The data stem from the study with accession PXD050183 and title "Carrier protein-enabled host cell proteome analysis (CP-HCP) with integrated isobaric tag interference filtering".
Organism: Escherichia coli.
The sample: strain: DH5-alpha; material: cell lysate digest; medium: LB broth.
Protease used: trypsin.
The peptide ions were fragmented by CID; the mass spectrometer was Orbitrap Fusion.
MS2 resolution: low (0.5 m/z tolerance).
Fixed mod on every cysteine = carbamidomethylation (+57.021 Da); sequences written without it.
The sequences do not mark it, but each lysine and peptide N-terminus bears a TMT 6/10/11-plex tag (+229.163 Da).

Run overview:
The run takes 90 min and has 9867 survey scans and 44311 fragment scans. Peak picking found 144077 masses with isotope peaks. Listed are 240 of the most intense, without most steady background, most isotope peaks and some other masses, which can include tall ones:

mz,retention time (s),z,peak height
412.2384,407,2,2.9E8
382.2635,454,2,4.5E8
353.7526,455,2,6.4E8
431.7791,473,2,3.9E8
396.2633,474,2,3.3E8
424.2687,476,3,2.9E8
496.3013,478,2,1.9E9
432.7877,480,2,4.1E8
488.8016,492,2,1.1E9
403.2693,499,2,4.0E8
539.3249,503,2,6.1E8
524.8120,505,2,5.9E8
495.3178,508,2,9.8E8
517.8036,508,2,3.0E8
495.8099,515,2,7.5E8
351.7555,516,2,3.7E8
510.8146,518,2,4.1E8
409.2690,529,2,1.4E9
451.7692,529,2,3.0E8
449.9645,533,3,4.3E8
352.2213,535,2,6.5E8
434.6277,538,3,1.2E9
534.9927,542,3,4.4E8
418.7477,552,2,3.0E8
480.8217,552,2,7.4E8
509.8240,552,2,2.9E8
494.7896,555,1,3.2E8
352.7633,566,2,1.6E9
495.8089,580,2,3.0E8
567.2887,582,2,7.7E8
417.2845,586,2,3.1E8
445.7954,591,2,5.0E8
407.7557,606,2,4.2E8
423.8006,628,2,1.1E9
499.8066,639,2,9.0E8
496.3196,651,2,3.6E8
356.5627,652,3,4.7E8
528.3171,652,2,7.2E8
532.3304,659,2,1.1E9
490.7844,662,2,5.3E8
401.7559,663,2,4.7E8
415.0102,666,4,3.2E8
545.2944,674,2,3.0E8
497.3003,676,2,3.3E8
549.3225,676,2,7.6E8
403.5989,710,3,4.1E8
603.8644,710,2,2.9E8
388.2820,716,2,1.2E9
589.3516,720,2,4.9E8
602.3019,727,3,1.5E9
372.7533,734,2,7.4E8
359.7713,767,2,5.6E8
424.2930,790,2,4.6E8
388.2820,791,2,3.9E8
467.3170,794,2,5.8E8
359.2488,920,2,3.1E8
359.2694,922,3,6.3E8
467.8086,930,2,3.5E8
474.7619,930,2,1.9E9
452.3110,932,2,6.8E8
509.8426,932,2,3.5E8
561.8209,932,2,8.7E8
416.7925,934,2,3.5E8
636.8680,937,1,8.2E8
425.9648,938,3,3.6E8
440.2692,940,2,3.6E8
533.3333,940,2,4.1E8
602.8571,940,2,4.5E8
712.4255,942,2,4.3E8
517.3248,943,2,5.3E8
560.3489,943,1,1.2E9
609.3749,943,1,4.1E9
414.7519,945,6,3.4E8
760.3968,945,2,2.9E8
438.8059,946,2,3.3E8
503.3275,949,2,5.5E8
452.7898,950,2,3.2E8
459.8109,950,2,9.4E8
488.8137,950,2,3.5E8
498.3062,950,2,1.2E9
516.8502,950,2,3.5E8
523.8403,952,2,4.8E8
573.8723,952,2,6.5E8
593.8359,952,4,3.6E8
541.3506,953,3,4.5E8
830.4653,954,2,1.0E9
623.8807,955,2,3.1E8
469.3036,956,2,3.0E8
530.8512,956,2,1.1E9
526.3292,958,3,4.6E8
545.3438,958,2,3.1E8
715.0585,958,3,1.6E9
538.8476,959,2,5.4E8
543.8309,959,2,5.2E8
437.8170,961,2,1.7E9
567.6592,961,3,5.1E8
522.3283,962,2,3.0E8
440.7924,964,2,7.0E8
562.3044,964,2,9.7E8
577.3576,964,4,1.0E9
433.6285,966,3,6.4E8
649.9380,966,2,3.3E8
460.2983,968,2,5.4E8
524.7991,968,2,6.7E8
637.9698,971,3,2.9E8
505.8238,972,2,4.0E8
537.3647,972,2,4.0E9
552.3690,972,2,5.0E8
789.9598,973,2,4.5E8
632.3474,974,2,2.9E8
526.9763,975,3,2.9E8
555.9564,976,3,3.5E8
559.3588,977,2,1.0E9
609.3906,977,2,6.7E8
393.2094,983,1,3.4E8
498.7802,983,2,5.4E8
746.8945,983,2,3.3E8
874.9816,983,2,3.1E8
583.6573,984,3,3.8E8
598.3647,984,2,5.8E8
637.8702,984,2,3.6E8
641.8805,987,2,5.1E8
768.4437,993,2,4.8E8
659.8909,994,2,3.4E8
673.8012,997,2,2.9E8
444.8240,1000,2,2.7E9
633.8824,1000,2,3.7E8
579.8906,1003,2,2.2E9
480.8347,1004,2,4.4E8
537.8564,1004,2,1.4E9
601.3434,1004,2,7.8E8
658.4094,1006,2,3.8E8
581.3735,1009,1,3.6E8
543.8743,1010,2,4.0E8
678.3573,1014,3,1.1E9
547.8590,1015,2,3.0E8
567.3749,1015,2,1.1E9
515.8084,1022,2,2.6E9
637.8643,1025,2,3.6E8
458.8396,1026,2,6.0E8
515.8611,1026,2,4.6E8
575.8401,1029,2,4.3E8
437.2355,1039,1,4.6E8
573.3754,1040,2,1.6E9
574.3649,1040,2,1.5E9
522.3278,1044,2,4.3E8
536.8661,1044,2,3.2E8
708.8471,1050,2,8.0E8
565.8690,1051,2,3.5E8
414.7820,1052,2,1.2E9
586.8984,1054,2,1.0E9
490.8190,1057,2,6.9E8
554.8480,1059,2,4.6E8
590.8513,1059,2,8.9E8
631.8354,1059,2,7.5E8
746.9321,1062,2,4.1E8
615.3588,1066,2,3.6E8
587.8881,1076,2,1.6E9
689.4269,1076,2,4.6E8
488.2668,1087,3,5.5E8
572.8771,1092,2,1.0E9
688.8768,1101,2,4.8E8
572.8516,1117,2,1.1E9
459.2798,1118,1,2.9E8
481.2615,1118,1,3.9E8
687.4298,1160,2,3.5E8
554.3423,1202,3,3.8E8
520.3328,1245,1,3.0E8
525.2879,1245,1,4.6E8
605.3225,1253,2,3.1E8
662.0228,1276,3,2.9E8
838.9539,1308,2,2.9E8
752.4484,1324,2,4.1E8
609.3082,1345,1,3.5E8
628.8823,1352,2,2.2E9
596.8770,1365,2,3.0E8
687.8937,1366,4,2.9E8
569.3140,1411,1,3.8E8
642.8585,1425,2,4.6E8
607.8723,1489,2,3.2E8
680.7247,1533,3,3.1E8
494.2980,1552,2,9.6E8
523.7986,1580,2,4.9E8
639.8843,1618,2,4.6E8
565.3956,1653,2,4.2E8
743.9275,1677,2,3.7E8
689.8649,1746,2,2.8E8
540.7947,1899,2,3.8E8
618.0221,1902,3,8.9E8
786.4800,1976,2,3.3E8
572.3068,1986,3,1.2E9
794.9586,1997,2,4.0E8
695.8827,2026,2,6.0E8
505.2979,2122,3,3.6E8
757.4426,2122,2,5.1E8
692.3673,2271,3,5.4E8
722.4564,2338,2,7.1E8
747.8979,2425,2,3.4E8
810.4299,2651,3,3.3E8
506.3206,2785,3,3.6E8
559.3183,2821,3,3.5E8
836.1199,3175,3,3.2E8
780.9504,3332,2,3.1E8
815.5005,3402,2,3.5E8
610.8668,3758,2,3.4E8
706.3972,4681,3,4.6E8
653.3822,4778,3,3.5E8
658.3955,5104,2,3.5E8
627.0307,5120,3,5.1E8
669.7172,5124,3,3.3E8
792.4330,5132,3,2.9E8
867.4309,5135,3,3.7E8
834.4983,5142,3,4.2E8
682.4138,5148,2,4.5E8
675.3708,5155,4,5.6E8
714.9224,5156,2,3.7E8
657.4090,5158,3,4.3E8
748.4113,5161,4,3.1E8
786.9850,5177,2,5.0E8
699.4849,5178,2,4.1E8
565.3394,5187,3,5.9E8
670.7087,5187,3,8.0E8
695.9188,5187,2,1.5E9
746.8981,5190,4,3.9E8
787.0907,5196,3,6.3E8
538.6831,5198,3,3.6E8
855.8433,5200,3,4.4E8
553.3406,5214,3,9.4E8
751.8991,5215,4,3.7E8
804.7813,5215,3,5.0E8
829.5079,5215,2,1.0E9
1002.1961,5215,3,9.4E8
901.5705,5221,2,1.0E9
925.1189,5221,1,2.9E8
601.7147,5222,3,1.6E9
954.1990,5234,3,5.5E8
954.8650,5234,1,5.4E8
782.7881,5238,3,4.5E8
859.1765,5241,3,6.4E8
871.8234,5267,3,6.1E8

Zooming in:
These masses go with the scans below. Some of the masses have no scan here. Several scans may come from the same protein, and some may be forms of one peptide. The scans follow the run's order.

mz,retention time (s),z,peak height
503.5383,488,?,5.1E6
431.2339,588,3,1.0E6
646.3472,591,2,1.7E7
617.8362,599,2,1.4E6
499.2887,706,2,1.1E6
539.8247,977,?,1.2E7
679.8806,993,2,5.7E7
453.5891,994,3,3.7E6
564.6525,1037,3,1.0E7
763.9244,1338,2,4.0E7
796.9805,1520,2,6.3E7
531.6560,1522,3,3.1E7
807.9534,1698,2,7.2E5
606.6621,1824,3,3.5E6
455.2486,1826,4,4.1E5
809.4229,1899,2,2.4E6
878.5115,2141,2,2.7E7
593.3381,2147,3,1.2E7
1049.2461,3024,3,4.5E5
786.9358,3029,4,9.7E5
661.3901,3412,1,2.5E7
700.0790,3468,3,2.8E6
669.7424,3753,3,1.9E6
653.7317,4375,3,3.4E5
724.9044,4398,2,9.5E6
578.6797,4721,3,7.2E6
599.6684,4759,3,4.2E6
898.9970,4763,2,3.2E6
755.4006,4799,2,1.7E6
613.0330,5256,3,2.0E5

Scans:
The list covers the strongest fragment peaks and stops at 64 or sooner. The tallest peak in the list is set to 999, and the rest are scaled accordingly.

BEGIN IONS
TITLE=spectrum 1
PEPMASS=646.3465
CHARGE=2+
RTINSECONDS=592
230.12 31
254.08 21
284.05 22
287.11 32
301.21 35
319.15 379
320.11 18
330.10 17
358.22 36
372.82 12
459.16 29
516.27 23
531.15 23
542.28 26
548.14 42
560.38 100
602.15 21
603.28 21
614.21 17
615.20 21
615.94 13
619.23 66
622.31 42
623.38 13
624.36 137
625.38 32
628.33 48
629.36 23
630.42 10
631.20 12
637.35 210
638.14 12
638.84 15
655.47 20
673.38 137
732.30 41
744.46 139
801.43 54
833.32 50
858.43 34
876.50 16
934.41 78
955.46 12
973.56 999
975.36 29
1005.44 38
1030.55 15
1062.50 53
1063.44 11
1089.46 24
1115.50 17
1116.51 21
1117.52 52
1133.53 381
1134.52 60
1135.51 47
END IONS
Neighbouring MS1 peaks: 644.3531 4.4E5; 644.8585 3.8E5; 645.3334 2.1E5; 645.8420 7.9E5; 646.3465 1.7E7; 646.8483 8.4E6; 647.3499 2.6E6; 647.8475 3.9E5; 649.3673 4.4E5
What each peak is: 319.15 = y3, 548.14 = y6, 619.23 = y7, 732.30 = y8, 833.32 = y9, 934.41 = y10, 1005.44 = y11, 287.11 = b1, 358.22 = b2, 459.16 = b3, 560.38 = b4, 673.38 = b5, 744.46 = b6, 801.43 = b7, 858.43 = b8, 973.56 = b9, 1030.55 = b10, 1117.52 = b11, 531.15 = y6-NH3, 602.15 = y7-NH3, 542.28 = b4-H2O, 655.47 = b5-H2O, 955.46 = b9-H2O, 637.35 = parent-H2O++
Sequences that fit:
* GATTIAGGDGSR | very strong
Source protein: NAD(P)H dehydrogenase (quinone) (wrbA, P0A8G6) (or a close relative)

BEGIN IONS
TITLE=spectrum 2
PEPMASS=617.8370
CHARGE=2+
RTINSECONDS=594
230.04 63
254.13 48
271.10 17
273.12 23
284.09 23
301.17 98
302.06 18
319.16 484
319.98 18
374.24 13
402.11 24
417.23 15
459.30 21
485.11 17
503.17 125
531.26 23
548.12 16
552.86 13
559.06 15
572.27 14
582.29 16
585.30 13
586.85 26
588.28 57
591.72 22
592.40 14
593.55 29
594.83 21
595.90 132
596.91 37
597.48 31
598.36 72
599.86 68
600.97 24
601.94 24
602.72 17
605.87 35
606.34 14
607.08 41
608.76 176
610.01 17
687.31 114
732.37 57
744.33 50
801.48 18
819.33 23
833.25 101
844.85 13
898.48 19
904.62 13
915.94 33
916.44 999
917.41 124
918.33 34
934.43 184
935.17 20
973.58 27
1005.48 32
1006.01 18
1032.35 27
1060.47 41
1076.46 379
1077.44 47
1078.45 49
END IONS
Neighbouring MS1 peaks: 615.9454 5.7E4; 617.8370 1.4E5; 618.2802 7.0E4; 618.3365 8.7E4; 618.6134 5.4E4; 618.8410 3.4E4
Compared with scan 1, this peptide measures about 57.02 Da lighter. Shared peaks include that scan's y3, y8, y9 and y10. Shifted by that mass: that scan's b2 to 301.17 (b1 here), b3 to 402.11 (b2 here), b4 to 503.17 (b3 here), b6 to 687.31 (b5 here), b7 to 744.33 (b6 here).
What each peak is: 319.16 = y3, 732.37 = y8, 833.25 = y9, 934.43 = y10, 301.17 = b1, 402.11 = b2, 503.17 = b3, 687.31 = b5, 744.33 = b6, 916.44 = b8, 973.58 = b9, 1060.47 = b10, 531.26 = y6-NH3, 598.36 = b4-H2O, 273.12 = a1, 588.28 = a4, 608.76 = parent-H2O++
Sequences that fit:
* ATTIAGGDGSR | very strong
Source protein: NAD(P)H dehydrogenase (quinone) (wrbA, P0A8G6) (or a close relative)

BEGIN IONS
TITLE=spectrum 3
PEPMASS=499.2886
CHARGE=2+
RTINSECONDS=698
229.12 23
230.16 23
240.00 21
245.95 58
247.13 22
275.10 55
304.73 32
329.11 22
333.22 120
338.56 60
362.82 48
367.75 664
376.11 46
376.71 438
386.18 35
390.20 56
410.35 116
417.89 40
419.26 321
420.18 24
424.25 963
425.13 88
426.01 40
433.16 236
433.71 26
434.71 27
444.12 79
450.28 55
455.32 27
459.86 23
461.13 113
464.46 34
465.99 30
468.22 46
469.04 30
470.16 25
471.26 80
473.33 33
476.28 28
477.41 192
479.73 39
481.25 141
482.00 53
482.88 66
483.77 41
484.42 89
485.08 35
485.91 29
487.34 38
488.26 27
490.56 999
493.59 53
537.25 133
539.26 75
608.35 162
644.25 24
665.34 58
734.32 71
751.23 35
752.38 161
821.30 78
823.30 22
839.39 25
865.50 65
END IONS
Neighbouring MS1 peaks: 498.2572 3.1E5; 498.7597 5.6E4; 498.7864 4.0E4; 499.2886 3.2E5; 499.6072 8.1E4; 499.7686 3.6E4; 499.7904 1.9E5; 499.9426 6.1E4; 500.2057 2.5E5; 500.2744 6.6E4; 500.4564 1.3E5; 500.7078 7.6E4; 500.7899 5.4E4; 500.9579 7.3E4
What each peak is: 333.22 = y3, 390.20 = y4, 461.13 = y5, 424.25 = b2, 537.25 = b3, 608.35 = b4, 665.34 = b5, 752.38 = b6, 376.71 = b6++, 865.50 = b7, 433.16 = b7++, 229.12 = y2-NH3, 734.32 = b6-H2O, 490.56 = parent-H2O++, 425.13 = b2 iso1
Sequences that fit:
* GHIAGSIN | very strong
Source protein: Uncharacterized protein YibN (yibN, P0AG29)

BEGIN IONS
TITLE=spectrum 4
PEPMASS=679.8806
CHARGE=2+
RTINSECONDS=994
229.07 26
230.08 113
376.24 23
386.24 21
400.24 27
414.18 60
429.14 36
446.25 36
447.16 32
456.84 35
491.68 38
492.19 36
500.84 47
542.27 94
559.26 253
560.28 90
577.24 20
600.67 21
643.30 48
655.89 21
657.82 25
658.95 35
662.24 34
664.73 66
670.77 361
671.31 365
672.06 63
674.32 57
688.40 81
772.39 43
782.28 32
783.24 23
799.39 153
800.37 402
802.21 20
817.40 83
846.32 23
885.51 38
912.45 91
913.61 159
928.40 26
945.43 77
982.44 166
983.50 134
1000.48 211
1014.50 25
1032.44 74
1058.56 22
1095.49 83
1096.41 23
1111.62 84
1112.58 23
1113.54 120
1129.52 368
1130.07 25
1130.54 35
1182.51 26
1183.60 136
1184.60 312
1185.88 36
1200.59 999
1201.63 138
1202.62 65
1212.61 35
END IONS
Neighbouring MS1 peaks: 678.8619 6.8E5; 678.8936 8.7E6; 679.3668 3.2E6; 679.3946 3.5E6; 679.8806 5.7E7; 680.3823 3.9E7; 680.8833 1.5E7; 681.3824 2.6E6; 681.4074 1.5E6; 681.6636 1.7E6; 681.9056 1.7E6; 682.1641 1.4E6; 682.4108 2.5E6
What each peak is: 446.25 = y4, 559.26 = y5, 688.40 = y6, 817.40 = y7, 945.43 = y8, 1032.44 = y9, 414.18 = b2, 542.27 = b3, 800.37 = b5, 913.61 = b6, 1000.48 = b7, 1113.54 = b8, 1184.60 = b9, 229.07 = y2-NH3, 429.14 = y4-NH3, 799.39 = y7-H2O, 928.40 = y8-NH3, 1014.50 = y9-H2O, 782.28 = b5-H2O, 982.44 = b7-H2O, 1095.49 = b8-H2O, 386.24 = a2, 643.30 = a4, 772.39 = a5, 670.77 = parent-H2O++, 560.28 = y5 iso1, 1096.41 = b8-H2O iso1
Sequences that fit:
* PSQEELSIAR | very strong
Source protein: NAD(P)H dehydrogenase (quinone) (wrbA, P0A8G6) (or a close relative)

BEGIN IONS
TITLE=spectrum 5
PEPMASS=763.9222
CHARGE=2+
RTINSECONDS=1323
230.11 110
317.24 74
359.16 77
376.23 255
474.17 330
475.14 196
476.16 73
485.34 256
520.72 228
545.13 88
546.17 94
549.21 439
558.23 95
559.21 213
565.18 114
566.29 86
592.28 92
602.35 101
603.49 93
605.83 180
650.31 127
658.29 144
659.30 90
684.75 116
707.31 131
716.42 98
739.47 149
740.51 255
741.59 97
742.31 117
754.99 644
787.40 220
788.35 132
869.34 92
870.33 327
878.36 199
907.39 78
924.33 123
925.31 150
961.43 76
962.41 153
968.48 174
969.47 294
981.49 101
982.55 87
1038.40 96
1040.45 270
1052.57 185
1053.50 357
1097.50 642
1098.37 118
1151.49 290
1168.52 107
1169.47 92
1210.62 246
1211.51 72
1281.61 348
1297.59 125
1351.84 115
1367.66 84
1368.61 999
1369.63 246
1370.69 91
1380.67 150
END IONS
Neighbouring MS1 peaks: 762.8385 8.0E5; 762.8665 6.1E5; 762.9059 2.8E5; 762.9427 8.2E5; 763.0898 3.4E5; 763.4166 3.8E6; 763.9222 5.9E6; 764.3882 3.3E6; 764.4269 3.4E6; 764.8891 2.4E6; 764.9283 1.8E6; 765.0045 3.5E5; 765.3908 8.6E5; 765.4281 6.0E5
What each peak is: 376.23 = y1, 592.28 = y3, 739.47 = y4, 981.49 = y6, 1052.57 = y7, 359.16 = b1, 474.17 = b2, 545.13 = b3, 658.29 = b4, 787.40 = b5, 788.35 = b5 iso1
Sequences that fit:
* EDALEFSEK picked at isotope +1 | moderate
Source protein: 2-dehydro-3-deoxy-D-gluconate 5-dehydrogenase (kduD, P37769), if the peptide is right

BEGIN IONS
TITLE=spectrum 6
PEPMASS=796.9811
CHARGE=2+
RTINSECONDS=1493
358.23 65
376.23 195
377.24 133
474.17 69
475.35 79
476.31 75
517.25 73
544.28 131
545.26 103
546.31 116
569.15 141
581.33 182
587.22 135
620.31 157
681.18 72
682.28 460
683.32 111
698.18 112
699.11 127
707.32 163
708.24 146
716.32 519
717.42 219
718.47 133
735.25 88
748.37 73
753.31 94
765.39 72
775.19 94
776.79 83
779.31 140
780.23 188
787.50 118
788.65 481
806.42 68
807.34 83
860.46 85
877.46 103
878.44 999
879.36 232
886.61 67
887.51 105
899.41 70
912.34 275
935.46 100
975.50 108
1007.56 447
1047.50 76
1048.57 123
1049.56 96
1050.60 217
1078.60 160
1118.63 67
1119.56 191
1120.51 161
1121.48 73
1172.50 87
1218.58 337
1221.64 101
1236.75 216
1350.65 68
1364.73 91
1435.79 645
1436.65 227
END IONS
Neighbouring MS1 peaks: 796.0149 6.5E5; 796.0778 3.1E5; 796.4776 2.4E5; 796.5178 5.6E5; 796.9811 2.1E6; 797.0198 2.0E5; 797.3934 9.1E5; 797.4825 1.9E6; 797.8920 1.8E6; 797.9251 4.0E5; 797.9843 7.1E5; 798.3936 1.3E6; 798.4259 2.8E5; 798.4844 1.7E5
What each peak is: 376.23 = y1, 475.35 = y2, 546.31 = y3, 716.32 = y5, 787.50 = y6, 886.61 = y7, 544.28 = b3, 707.32 = b4, 806.42 = b5, 877.46 = b6, 1047.50 = b8, 1118.63 = b9, 1218.58 = y10-NH3, 860.46 = b6-NH3, 717.42 = y5 iso1
Sequences that fit:
* QGEYVAGLAVK | very strong
Source protein: NAD(P)H dehydrogenase (quinone) (wrbA, P0A8G6) (or a close relative)

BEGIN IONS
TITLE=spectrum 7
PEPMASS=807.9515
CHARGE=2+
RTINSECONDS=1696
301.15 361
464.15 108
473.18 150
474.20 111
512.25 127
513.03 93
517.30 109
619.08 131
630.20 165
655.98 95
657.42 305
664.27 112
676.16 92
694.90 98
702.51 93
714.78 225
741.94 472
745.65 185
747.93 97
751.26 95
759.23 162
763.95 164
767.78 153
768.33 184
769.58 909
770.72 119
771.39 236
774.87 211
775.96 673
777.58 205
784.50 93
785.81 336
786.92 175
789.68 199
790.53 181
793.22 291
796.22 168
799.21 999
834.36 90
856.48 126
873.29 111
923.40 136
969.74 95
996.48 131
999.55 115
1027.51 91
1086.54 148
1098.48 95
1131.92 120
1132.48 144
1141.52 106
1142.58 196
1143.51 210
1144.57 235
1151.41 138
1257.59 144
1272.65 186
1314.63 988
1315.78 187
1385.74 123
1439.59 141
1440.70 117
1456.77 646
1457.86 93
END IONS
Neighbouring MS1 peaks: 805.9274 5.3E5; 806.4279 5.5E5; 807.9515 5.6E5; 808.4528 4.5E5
What each peak is: 1144.57 = y9, 1257.59 = y10, 657.42 = b4, 771.39 = b5, 1027.51 = b7, 1141.52 = b8, 799.21 = parent-H2O++
Sequences that fit:
* QLSVNQQNWLR | moderate
Source protein: Polyphosphate kinase (ppk, P0A7B2), if the peptide is right

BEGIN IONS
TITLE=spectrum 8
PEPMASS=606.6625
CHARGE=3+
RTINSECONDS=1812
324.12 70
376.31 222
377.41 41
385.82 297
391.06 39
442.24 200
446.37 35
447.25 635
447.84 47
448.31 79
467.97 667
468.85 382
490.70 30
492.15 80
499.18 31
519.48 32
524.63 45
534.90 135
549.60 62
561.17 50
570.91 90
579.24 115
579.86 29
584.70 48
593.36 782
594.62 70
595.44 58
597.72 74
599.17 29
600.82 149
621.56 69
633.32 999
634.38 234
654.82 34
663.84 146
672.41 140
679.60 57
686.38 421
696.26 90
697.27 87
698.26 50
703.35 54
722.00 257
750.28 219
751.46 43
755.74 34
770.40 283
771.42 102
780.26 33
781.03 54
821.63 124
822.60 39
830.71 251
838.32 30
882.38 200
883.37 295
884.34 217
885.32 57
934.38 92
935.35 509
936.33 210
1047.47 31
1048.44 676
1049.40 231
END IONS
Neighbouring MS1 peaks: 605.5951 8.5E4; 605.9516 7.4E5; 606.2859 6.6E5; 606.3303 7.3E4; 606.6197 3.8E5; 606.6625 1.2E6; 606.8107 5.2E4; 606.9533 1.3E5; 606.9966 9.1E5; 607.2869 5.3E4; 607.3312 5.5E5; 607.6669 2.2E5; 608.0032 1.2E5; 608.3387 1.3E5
What each peak is: 376.31 = y1, 447.25 = y2, 633.32 = y3, 770.40 = y4, 385.82 = y4++, 883.37 = y5, 442.24 = y5++, 499.18 = y6++, 534.90 = y7++, 599.17 = y8++, 663.84 = y9++, 492.15 = b2, 750.28 = b4, 935.35 = b6, 467.97 = b6++, 1048.44 = b7, 593.36 = b8++, 686.38 = b9++, 722.00 = b10++, 600.82 = parent-H2O+++, 377.41 = y1 iso1, 634.38 = y3 iso1, 751.46 = b4 iso1, 771.42 = y4 iso1, 936.33 = b6 iso1, 1049.40 = b7 iso1
Sequences that fit:
* FDEEANIHWAK | very strong
Source protein: Polyphosphate kinase (ppk, P0A7B2)

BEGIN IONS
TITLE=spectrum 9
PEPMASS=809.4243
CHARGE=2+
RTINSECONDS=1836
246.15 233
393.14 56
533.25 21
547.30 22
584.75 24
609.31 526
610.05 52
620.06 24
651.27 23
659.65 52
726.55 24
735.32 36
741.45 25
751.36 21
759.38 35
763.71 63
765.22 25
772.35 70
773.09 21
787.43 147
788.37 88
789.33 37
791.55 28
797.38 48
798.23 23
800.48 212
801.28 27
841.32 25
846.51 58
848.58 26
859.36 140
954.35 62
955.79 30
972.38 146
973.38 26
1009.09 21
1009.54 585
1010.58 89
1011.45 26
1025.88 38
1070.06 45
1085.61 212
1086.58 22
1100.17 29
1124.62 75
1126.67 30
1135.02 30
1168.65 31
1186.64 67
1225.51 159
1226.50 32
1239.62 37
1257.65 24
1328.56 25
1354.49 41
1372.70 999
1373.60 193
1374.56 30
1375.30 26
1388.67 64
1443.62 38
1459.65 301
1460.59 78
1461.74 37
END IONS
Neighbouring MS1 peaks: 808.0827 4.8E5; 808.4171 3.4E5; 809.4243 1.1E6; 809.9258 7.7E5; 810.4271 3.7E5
What each peak is: 246.15 = y2, 533.25 = y5, 759.38 = y7, 846.51 = y8, 1009.54 = y9, 1124.62 = y10, 1225.51 = y11, 393.14 = b1, 609.31 = b3, 772.35 = b4, 859.36 = b5, 972.38 = b6, 1085.61 = b7, 1186.64 = b8, 1257.65 = b9, 1372.70 = b10, 1443.62 = b11, 741.45 = y7-H2O, 841.32 = b5-H2O, 1168.65 = b8-H2O, 1239.62 = b9-H2O, 800.48 = parent-H2O++, 973.38 = b6 iso1, 1010.58 = y9 iso1, 1086.58 = b7 iso1, 1226.50 = y11 iso1, 1373.60 = b10 iso1
Sequences that fit:
* YTDYSLLTADAR | very strong
Source protein: Polyphosphate kinase (ppk, P0A7B2)

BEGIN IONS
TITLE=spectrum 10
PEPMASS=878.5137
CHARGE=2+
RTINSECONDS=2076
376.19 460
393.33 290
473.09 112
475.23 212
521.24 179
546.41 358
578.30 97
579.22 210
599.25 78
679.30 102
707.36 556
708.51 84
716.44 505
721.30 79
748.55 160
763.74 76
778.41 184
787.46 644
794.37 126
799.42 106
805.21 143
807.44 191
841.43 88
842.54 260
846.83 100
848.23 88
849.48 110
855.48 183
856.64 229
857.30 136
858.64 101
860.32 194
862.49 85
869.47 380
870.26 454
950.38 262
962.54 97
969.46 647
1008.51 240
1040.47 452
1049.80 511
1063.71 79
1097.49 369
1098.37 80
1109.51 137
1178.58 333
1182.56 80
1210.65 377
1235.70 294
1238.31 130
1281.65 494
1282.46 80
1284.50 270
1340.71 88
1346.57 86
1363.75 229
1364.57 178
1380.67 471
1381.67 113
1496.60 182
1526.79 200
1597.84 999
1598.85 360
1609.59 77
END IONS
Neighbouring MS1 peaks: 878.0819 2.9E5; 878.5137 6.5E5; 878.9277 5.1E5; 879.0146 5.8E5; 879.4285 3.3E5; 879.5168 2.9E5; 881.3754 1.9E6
Relative to scan 6, this peptide measures about 163.07 Da heavier. Shared peaks include that scan's y1, y2, y3, y5 and y6. Moved by the same mass: scan 6's b3 to 707.36 (b4 here), b5 to 969.46 (b6 here), b6 to 1040.47 (b7 here), b8 to 1210.65 (b9 here), b9 to 1281.65 (b10 here).
What each peak is: 376.19 = y1, 475.23 = y2, 546.41 = y3, 716.44 = y5, 787.46 = y6, 1049.80 = y8, 1178.58 = y9, 1235.70 = y10, 1363.75 = y11, 393.33 = b1, 521.24 = b2, 578.30 = b3, 707.36 = b4, 969.46 = b6, 1040.47 = b7, 1097.49 = b8, 1210.65 = b9, 1281.65 = b10, 1380.67 = b11, 679.30 = a4, 1182.56 = a9, 869.47 = parent-H2O++, 708.51 = b4 iso1, 1098.37 = b8 iso1, 1282.46 = b10 iso1, 1364.57 = y11 iso1, 1381.67 = b11 iso1
Sequences that fit:
* YQGEYVAGLAVK | very strong
Source protein: NAD(P)H dehydrogenase (quinone) (wrbA, P0A8G6) (or a close relative)

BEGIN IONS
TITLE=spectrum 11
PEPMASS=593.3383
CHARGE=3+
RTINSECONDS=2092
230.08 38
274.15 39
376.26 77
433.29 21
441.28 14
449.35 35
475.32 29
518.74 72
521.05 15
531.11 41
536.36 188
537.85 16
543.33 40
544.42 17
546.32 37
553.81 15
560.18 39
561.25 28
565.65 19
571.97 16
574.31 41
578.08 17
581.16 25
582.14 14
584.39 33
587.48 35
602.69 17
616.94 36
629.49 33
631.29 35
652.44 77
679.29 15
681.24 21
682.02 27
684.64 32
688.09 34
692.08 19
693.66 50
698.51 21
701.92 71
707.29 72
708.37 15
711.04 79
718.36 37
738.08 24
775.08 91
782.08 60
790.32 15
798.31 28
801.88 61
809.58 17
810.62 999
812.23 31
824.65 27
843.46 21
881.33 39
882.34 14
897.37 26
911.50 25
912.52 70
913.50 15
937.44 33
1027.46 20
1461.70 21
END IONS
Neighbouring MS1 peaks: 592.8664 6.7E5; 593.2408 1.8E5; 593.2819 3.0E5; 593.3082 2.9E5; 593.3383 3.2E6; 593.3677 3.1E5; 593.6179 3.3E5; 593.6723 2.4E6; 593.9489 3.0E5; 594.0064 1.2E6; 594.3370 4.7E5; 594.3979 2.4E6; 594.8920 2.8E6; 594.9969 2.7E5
What each peak is: none made
Sequences that fit: unknown

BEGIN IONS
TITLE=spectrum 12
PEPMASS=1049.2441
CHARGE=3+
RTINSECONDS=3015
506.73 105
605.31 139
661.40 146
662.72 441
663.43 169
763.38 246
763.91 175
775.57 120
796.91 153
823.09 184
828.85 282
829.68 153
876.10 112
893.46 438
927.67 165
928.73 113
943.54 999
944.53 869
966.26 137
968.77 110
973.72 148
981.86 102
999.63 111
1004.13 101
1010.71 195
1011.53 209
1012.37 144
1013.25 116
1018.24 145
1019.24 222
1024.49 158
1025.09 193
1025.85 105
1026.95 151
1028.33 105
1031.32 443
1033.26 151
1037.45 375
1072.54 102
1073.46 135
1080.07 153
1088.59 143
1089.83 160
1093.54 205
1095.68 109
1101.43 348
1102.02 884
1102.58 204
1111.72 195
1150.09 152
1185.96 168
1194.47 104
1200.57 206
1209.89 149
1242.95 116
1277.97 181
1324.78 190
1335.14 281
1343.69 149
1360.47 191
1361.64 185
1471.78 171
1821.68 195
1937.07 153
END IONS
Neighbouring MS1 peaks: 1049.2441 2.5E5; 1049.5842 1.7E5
What each peak is: 661.40 = y4, 775.57 = y5, 943.54 = y7, 1072.54 = y8, 1200.57 = y9, 1360.47 = y10, 1821.68 = y15, 968.77 = y16++, 1018.24 = y17++, 1011.53 = b5, 1209.89 = b7, 605.31 = b7++, 1324.78 = b8, 662.72 = b8++, 763.38 = b11++, 828.85 = b12++, 893.46 = b13++, 973.72 = b14++, 1037.45 = b15++, 1102.02 = b16++, 1185.96 = b18++, 1242.95 = b19++, 1335.14 = b21++, 1012.37 = b5 iso1, 1361.64 = y10 iso1
Sequences that fit:
* DKPVIVVDGSGMQ[Deamidated]CQEPANALTK | weak
* DKPVIVVDGSGMQCQEPANALTK picked at isotope +1 | very weak
A deamidated peptide is hard to tell from a heavier isotope of the unmodified one.
Source protein: Uncharacterized protein YibN (yibN, P0AG29)

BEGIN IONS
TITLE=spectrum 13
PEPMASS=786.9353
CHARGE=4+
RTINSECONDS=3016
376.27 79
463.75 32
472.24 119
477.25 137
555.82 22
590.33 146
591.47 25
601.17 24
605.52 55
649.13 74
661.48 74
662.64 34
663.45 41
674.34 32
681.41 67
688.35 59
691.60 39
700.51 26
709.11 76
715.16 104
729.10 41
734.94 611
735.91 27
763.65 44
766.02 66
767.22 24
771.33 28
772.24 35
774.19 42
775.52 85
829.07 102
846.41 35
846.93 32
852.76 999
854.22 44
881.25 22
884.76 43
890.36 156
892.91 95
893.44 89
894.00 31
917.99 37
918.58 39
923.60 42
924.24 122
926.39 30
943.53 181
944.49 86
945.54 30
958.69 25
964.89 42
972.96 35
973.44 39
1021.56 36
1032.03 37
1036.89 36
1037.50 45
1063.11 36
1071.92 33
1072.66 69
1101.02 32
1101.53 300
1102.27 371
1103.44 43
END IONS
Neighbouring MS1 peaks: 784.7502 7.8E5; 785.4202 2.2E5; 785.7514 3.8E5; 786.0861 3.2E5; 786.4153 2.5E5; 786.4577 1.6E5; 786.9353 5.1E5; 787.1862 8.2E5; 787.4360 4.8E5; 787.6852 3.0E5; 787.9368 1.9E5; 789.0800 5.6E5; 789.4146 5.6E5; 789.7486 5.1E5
What each peak is: 376.27 = y1, 477.25 = y2, 590.33 = y3, 661.48 = y4, 775.52 = y5, 943.53 = y7, 472.24 = y7++, 1072.66 = y8, 734.94 = b10++, 829.07 = b12++, 892.91 = b13++, 1101.53 = b16++, 591.47 = y3 iso1, 662.64 = y4 iso1, 944.49 = y7 iso1
Sequences that fit:
* DKPVIVVDGSGMQCQEPANALTK | very strong
Source protein: Uncharacterized protein YibN (yibN, P0AG29)

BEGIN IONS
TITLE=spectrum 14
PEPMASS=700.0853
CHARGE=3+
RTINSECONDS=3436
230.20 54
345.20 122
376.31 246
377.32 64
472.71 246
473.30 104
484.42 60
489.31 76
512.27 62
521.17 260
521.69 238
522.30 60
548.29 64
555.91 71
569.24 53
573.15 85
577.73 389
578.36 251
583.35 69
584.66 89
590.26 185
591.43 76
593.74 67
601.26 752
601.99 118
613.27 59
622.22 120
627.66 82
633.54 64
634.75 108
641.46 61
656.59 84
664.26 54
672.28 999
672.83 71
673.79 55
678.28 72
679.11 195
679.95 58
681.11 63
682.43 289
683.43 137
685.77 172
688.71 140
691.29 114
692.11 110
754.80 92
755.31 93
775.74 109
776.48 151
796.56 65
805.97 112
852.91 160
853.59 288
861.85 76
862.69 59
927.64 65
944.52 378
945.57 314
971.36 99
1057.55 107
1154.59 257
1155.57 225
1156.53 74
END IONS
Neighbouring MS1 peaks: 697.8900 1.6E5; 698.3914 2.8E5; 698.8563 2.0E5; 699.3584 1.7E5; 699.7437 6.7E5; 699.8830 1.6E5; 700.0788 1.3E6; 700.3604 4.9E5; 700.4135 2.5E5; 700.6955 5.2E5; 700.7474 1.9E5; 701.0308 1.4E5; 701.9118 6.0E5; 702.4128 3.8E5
What each peak is: 376.31 = y1, 489.31 = y2, 590.26 = y3, 944.52 = y7, 1057.55 = y8, 622.22 = y10++, 685.77 = y11++, 521.17 = b8++, 1154.59 = b9, 577.73 = b9++, 755.31 = b13++, 512.27 = b8-H2O++, 796.56 = b14-H2O++, 852.91 = b15-H2O++, 377.32 = y1 iso1, 591.43 = y3 iso1, 1155.57 = b9 iso1
Sequences that fit:
* EIANAQQGLPSGITLK | very strong
Source protein: Polyphosphate kinase (ppk, P0A7B2)

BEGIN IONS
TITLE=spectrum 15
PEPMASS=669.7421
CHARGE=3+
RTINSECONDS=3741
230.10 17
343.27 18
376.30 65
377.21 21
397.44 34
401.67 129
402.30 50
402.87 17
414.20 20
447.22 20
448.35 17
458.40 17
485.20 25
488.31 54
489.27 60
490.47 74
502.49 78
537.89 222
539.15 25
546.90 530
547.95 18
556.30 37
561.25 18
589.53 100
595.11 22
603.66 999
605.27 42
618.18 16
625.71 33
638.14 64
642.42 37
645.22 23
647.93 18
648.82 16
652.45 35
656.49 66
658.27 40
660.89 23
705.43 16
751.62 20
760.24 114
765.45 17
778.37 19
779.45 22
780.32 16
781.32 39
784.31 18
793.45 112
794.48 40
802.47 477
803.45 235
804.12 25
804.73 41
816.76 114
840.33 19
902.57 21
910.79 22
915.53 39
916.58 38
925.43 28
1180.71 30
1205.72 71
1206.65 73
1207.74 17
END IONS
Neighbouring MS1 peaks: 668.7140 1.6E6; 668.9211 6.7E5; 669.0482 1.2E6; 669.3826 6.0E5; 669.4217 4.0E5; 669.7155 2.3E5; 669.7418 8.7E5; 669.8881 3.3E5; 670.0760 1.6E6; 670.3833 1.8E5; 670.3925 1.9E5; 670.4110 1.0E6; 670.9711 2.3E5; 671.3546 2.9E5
What each peak is: 376.30 = y1, 489.27 = y2, 705.43 = y4, 802.47 = y5, 401.67 = y5++, 915.53 = y6, 490.47 = b8++, 546.90 = b9++, 1205.72 = b10, 603.66 = b10++, 760.24 = b13++, 816.76 = b14++, 537.89 = b9-H2O++, 377.21 = y1 iso1, 803.45 = y5 iso1
Sequences that fit:
* GHIAGSINLLPSEIK | very strong
Source protein: Uncharacterized protein YibN (yibN, P0AG29)

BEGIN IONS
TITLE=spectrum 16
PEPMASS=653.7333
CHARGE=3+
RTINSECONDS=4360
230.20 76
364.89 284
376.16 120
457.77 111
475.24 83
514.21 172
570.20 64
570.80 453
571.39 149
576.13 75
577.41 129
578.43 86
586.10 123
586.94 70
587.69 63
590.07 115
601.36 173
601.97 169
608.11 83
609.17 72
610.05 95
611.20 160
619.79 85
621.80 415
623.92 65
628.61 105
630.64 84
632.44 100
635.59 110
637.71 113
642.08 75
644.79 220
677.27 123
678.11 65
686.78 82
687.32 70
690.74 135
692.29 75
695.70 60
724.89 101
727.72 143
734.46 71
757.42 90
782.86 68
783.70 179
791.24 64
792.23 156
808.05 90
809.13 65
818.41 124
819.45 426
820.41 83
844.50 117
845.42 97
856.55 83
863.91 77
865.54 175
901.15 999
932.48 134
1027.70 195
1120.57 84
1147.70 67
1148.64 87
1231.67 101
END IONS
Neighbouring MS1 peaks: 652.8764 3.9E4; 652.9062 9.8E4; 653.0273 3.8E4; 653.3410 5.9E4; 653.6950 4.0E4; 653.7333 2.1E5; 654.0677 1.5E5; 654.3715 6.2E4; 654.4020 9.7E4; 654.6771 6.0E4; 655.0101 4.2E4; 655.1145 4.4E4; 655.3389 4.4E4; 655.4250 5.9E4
What each peak is: 364.89 = y4++, 1027.70 = y7, 570.80 = y8++, 635.59 = y9++, 692.29 = y10++, 577.41 = b3, 819.45 = b5, 932.48 = b6, 1231.67 = b9, 844.50 = b11++, 820.41 = b5 iso1
Sequences that fit:
* YALLEIPSDKVPR | very strong
Source protein: Polyphosphate kinase (ppk, P0A7B2)

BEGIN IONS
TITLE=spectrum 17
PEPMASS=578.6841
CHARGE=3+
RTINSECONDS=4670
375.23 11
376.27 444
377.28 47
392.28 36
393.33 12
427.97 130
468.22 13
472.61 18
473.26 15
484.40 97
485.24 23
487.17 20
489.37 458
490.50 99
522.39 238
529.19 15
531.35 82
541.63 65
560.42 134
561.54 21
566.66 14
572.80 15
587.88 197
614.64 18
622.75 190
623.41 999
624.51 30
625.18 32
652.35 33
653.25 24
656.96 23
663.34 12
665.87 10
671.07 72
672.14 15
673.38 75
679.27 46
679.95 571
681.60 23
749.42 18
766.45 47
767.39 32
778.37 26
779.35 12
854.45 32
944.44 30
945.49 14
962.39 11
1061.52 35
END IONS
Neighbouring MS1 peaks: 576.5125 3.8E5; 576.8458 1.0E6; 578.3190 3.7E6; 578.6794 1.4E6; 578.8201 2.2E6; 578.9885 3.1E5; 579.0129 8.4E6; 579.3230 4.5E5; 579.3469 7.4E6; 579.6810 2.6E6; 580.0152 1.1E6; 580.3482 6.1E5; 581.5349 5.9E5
What each peak is: 376.27 = y1, 489.37 = y2, 560.42 = y3, 673.38 = y4, 778.37 = b5, 1061.52 = b8, 531.35 = b8++, 587.88 = b9++, 623.41 = b10++, 679.95 = b11++, 944.44 = b7-H2O, 522.39 = b8-H2O++, 671.07 = b11-H2O++, 377.28 = y1 iso1, 490.50 = y2 iso1, 561.54 = y3 iso1, 779.35 = b5 iso1
Sequences that fit:
* QASFDPSVLAIK | very strong
Source protein: Polyphosphate kinase (ppk, P0A7B2)

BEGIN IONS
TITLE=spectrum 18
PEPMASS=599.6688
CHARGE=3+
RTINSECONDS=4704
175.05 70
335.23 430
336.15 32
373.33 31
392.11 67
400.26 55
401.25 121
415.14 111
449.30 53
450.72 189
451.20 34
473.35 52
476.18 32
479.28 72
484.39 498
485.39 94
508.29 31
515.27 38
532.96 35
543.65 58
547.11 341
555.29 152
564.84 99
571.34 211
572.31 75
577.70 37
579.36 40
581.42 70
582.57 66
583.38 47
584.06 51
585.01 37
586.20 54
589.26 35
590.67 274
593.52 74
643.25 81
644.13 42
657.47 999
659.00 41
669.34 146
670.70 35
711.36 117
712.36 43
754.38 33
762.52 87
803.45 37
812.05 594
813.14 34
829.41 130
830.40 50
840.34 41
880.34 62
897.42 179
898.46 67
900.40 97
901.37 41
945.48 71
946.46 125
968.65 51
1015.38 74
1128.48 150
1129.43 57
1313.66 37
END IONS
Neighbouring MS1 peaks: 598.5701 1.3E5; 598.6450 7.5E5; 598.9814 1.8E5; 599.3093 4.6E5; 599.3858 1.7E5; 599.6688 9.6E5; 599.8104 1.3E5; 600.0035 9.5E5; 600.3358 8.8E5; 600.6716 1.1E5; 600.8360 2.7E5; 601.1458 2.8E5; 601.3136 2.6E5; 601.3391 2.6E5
What each peak is: 175.05 = y1, 484.39 = y4, 711.36 = y6, 840.34 = y7, 897.42 = y8, 449.30 = y8++, 577.70 = y10++, 515.27 = b3, 586.20 = b4, 643.25 = b5, 829.41 = b6, 415.14 = b6++, 900.40 = b7, 450.72 = b7++, 479.28 = b8++, 543.65 = b9++, 1313.66 = b11, 657.47 = b11++, 762.52 = b13++, 812.05 = b14++, 579.36 = y5-H2O, 485.39 = y4 iso1, 644.13 = b5 iso1, 712.36 = y6 iso1, 830.40 = b6 iso1, 898.46 = y8 iso1, 901.37 = b7 iso1
Sequences that fit:
* EGVAGWAGENLPLVR | very strong
Source protein: Uncharacterized protein YibN (yibN, P0AG29)

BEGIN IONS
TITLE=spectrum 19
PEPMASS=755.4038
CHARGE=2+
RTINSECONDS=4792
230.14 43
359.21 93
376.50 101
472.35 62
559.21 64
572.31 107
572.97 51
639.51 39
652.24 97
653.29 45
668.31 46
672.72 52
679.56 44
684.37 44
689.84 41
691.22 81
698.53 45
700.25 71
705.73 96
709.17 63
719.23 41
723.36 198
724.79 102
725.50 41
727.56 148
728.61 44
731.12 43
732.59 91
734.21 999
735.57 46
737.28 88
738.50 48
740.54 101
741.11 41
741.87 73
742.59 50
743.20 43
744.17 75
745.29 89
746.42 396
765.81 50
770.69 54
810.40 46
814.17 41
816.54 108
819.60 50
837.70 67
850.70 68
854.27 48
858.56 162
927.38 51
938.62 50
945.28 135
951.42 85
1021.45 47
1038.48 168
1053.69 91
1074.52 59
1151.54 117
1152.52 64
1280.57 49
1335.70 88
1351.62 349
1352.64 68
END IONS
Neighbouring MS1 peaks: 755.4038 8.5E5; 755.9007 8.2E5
What each peak is: 652.24 = y5, 951.42 = y7, 1038.48 = y8, 1151.54 = y9, 359.21 = b1, 472.35 = b2, 559.21 = b3, 745.29 = b4, 858.56 = b5, 1335.70 = b9, 1021.45 = y8-NH3, 927.38 = b6-H2O, 1074.52 = b7-H2O, 746.42 = parent-H2O++, 653.29 = y5 iso1, 1152.52 = y9 iso1
Sequences that fit:
* ELSWLSFNER | very strong
Source protein: Polyphosphate kinase (ppk, P0A7B2)

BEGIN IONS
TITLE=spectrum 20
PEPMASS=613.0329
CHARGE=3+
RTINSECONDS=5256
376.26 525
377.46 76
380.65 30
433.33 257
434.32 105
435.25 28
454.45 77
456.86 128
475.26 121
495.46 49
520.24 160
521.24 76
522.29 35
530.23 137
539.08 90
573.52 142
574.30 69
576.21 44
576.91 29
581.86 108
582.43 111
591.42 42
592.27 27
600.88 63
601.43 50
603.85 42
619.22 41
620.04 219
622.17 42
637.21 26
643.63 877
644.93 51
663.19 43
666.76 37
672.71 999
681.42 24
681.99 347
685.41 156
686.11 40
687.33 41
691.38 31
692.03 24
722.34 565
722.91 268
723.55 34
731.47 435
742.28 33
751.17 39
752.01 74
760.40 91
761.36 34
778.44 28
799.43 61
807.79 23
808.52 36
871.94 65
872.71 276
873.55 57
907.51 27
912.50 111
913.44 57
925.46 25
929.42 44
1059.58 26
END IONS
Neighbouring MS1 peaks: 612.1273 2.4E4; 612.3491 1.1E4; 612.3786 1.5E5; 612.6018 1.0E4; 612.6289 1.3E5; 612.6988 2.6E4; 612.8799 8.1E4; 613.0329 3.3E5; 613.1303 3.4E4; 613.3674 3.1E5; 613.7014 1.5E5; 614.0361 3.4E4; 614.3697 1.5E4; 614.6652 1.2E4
What each peak is: 376.26 = y1, 475.26 = y2, 691.38 = y4, 778.44 = y5, 925.46 = y6, 520.24 = y7++, 799.43 = b5, 912.50 = b6, 456.86 = b6++, 1059.58 = b7, 530.23 = b7++, 681.99 = b10++, 731.47 = b11++, 760.40 = y5-H2O, 672.71 = b10-H2O++, 722.34 = b11-H2O++, 913.44 = b6 iso1
Sequences that fit:
* DIIDILFSDTVK | very strong
Source protein: Polyphosphate kinase (ppk, P0A7B2)

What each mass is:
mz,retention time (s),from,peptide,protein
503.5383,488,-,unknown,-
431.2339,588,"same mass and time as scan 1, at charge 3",GATTIAGGDGSR,wrbA (or a close relative)
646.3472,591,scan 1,GATTIAGGDGSR,wrbA (or a close relative)
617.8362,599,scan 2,ATTIAGGDGSR,wrbA (or a close relative)
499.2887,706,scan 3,GHIAGSIN,yibN
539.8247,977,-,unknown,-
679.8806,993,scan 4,PSQEELSIAR,wrbA (or a close relative)
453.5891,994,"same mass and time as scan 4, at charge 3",PSQEELSIAR,wrbA (or a close relative)
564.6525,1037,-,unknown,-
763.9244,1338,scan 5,EDALEFSEK picked at isotope +1 (uncertain),"kduD, if the peptide is right"
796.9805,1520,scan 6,QGEYVAGLAVK,wrbA (or a close relative)
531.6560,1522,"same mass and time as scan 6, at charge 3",QGEYVAGLAVK,wrbA (or a close relative)
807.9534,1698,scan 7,QLSVNQQNWLR (uncertain),"ppk, if the peptide is right"
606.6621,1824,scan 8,FDEEANIHWAK,ppk
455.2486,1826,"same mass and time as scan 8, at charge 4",FDEEANIHWAK,ppk
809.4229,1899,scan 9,YTDYSLLTADAR,ppk
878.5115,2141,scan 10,YQGEYVAGLAVK,wrbA (or a close relative)
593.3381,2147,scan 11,unknown,-
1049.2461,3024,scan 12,DKPVIVVDGSGMQ[Deamidated]CQEPANALTK (uncertain),yibN
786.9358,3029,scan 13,DKPVIVVDGSGMQCQEPANALTK,yibN
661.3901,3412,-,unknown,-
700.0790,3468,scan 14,EIANAQQGLPSGITLK,ppk
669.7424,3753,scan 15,GHIAGSINLLPSEIK,yibN
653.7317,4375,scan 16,YALLEIPSDKVPR,ppk
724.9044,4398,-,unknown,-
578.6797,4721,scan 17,QASFDPSVLAIK,ppk
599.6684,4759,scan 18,EGVAGWAGENLPLVR,yibN
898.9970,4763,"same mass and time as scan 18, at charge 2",EGVAGWAGENLPLVR,yibN
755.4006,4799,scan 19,ELSWLSFNER,ppk
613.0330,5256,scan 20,DIIDILFSDTVK,ppk

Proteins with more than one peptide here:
- Scans 1, 2, 4, 6 and 10: 5 peptides of NAD(P)H dehydrogenase (quinone) (wrbA, P0A8G6). These scans cover residues 161-172 and 174-195 of its 198 residues. Each could also come from a close relative.
- Scans 3, 12, 13, 15 and 18: 4 peptides of Uncharacterized protein YibN (yibN, P0AG29). These scans cover residues 68-82, 94-116 and 127-141 of its 143 residues.
- Scans 8, 9, 14, 16, 17, 19 and 20: 7 peptides of Polyphosphate kinase (ppk, P0A7B2). These scans cover residues 11-20, 169-181, 359-370, 406-416, 468-479, 521-536 and 639-650 of its 688 residues. Scan 7 may belong here too.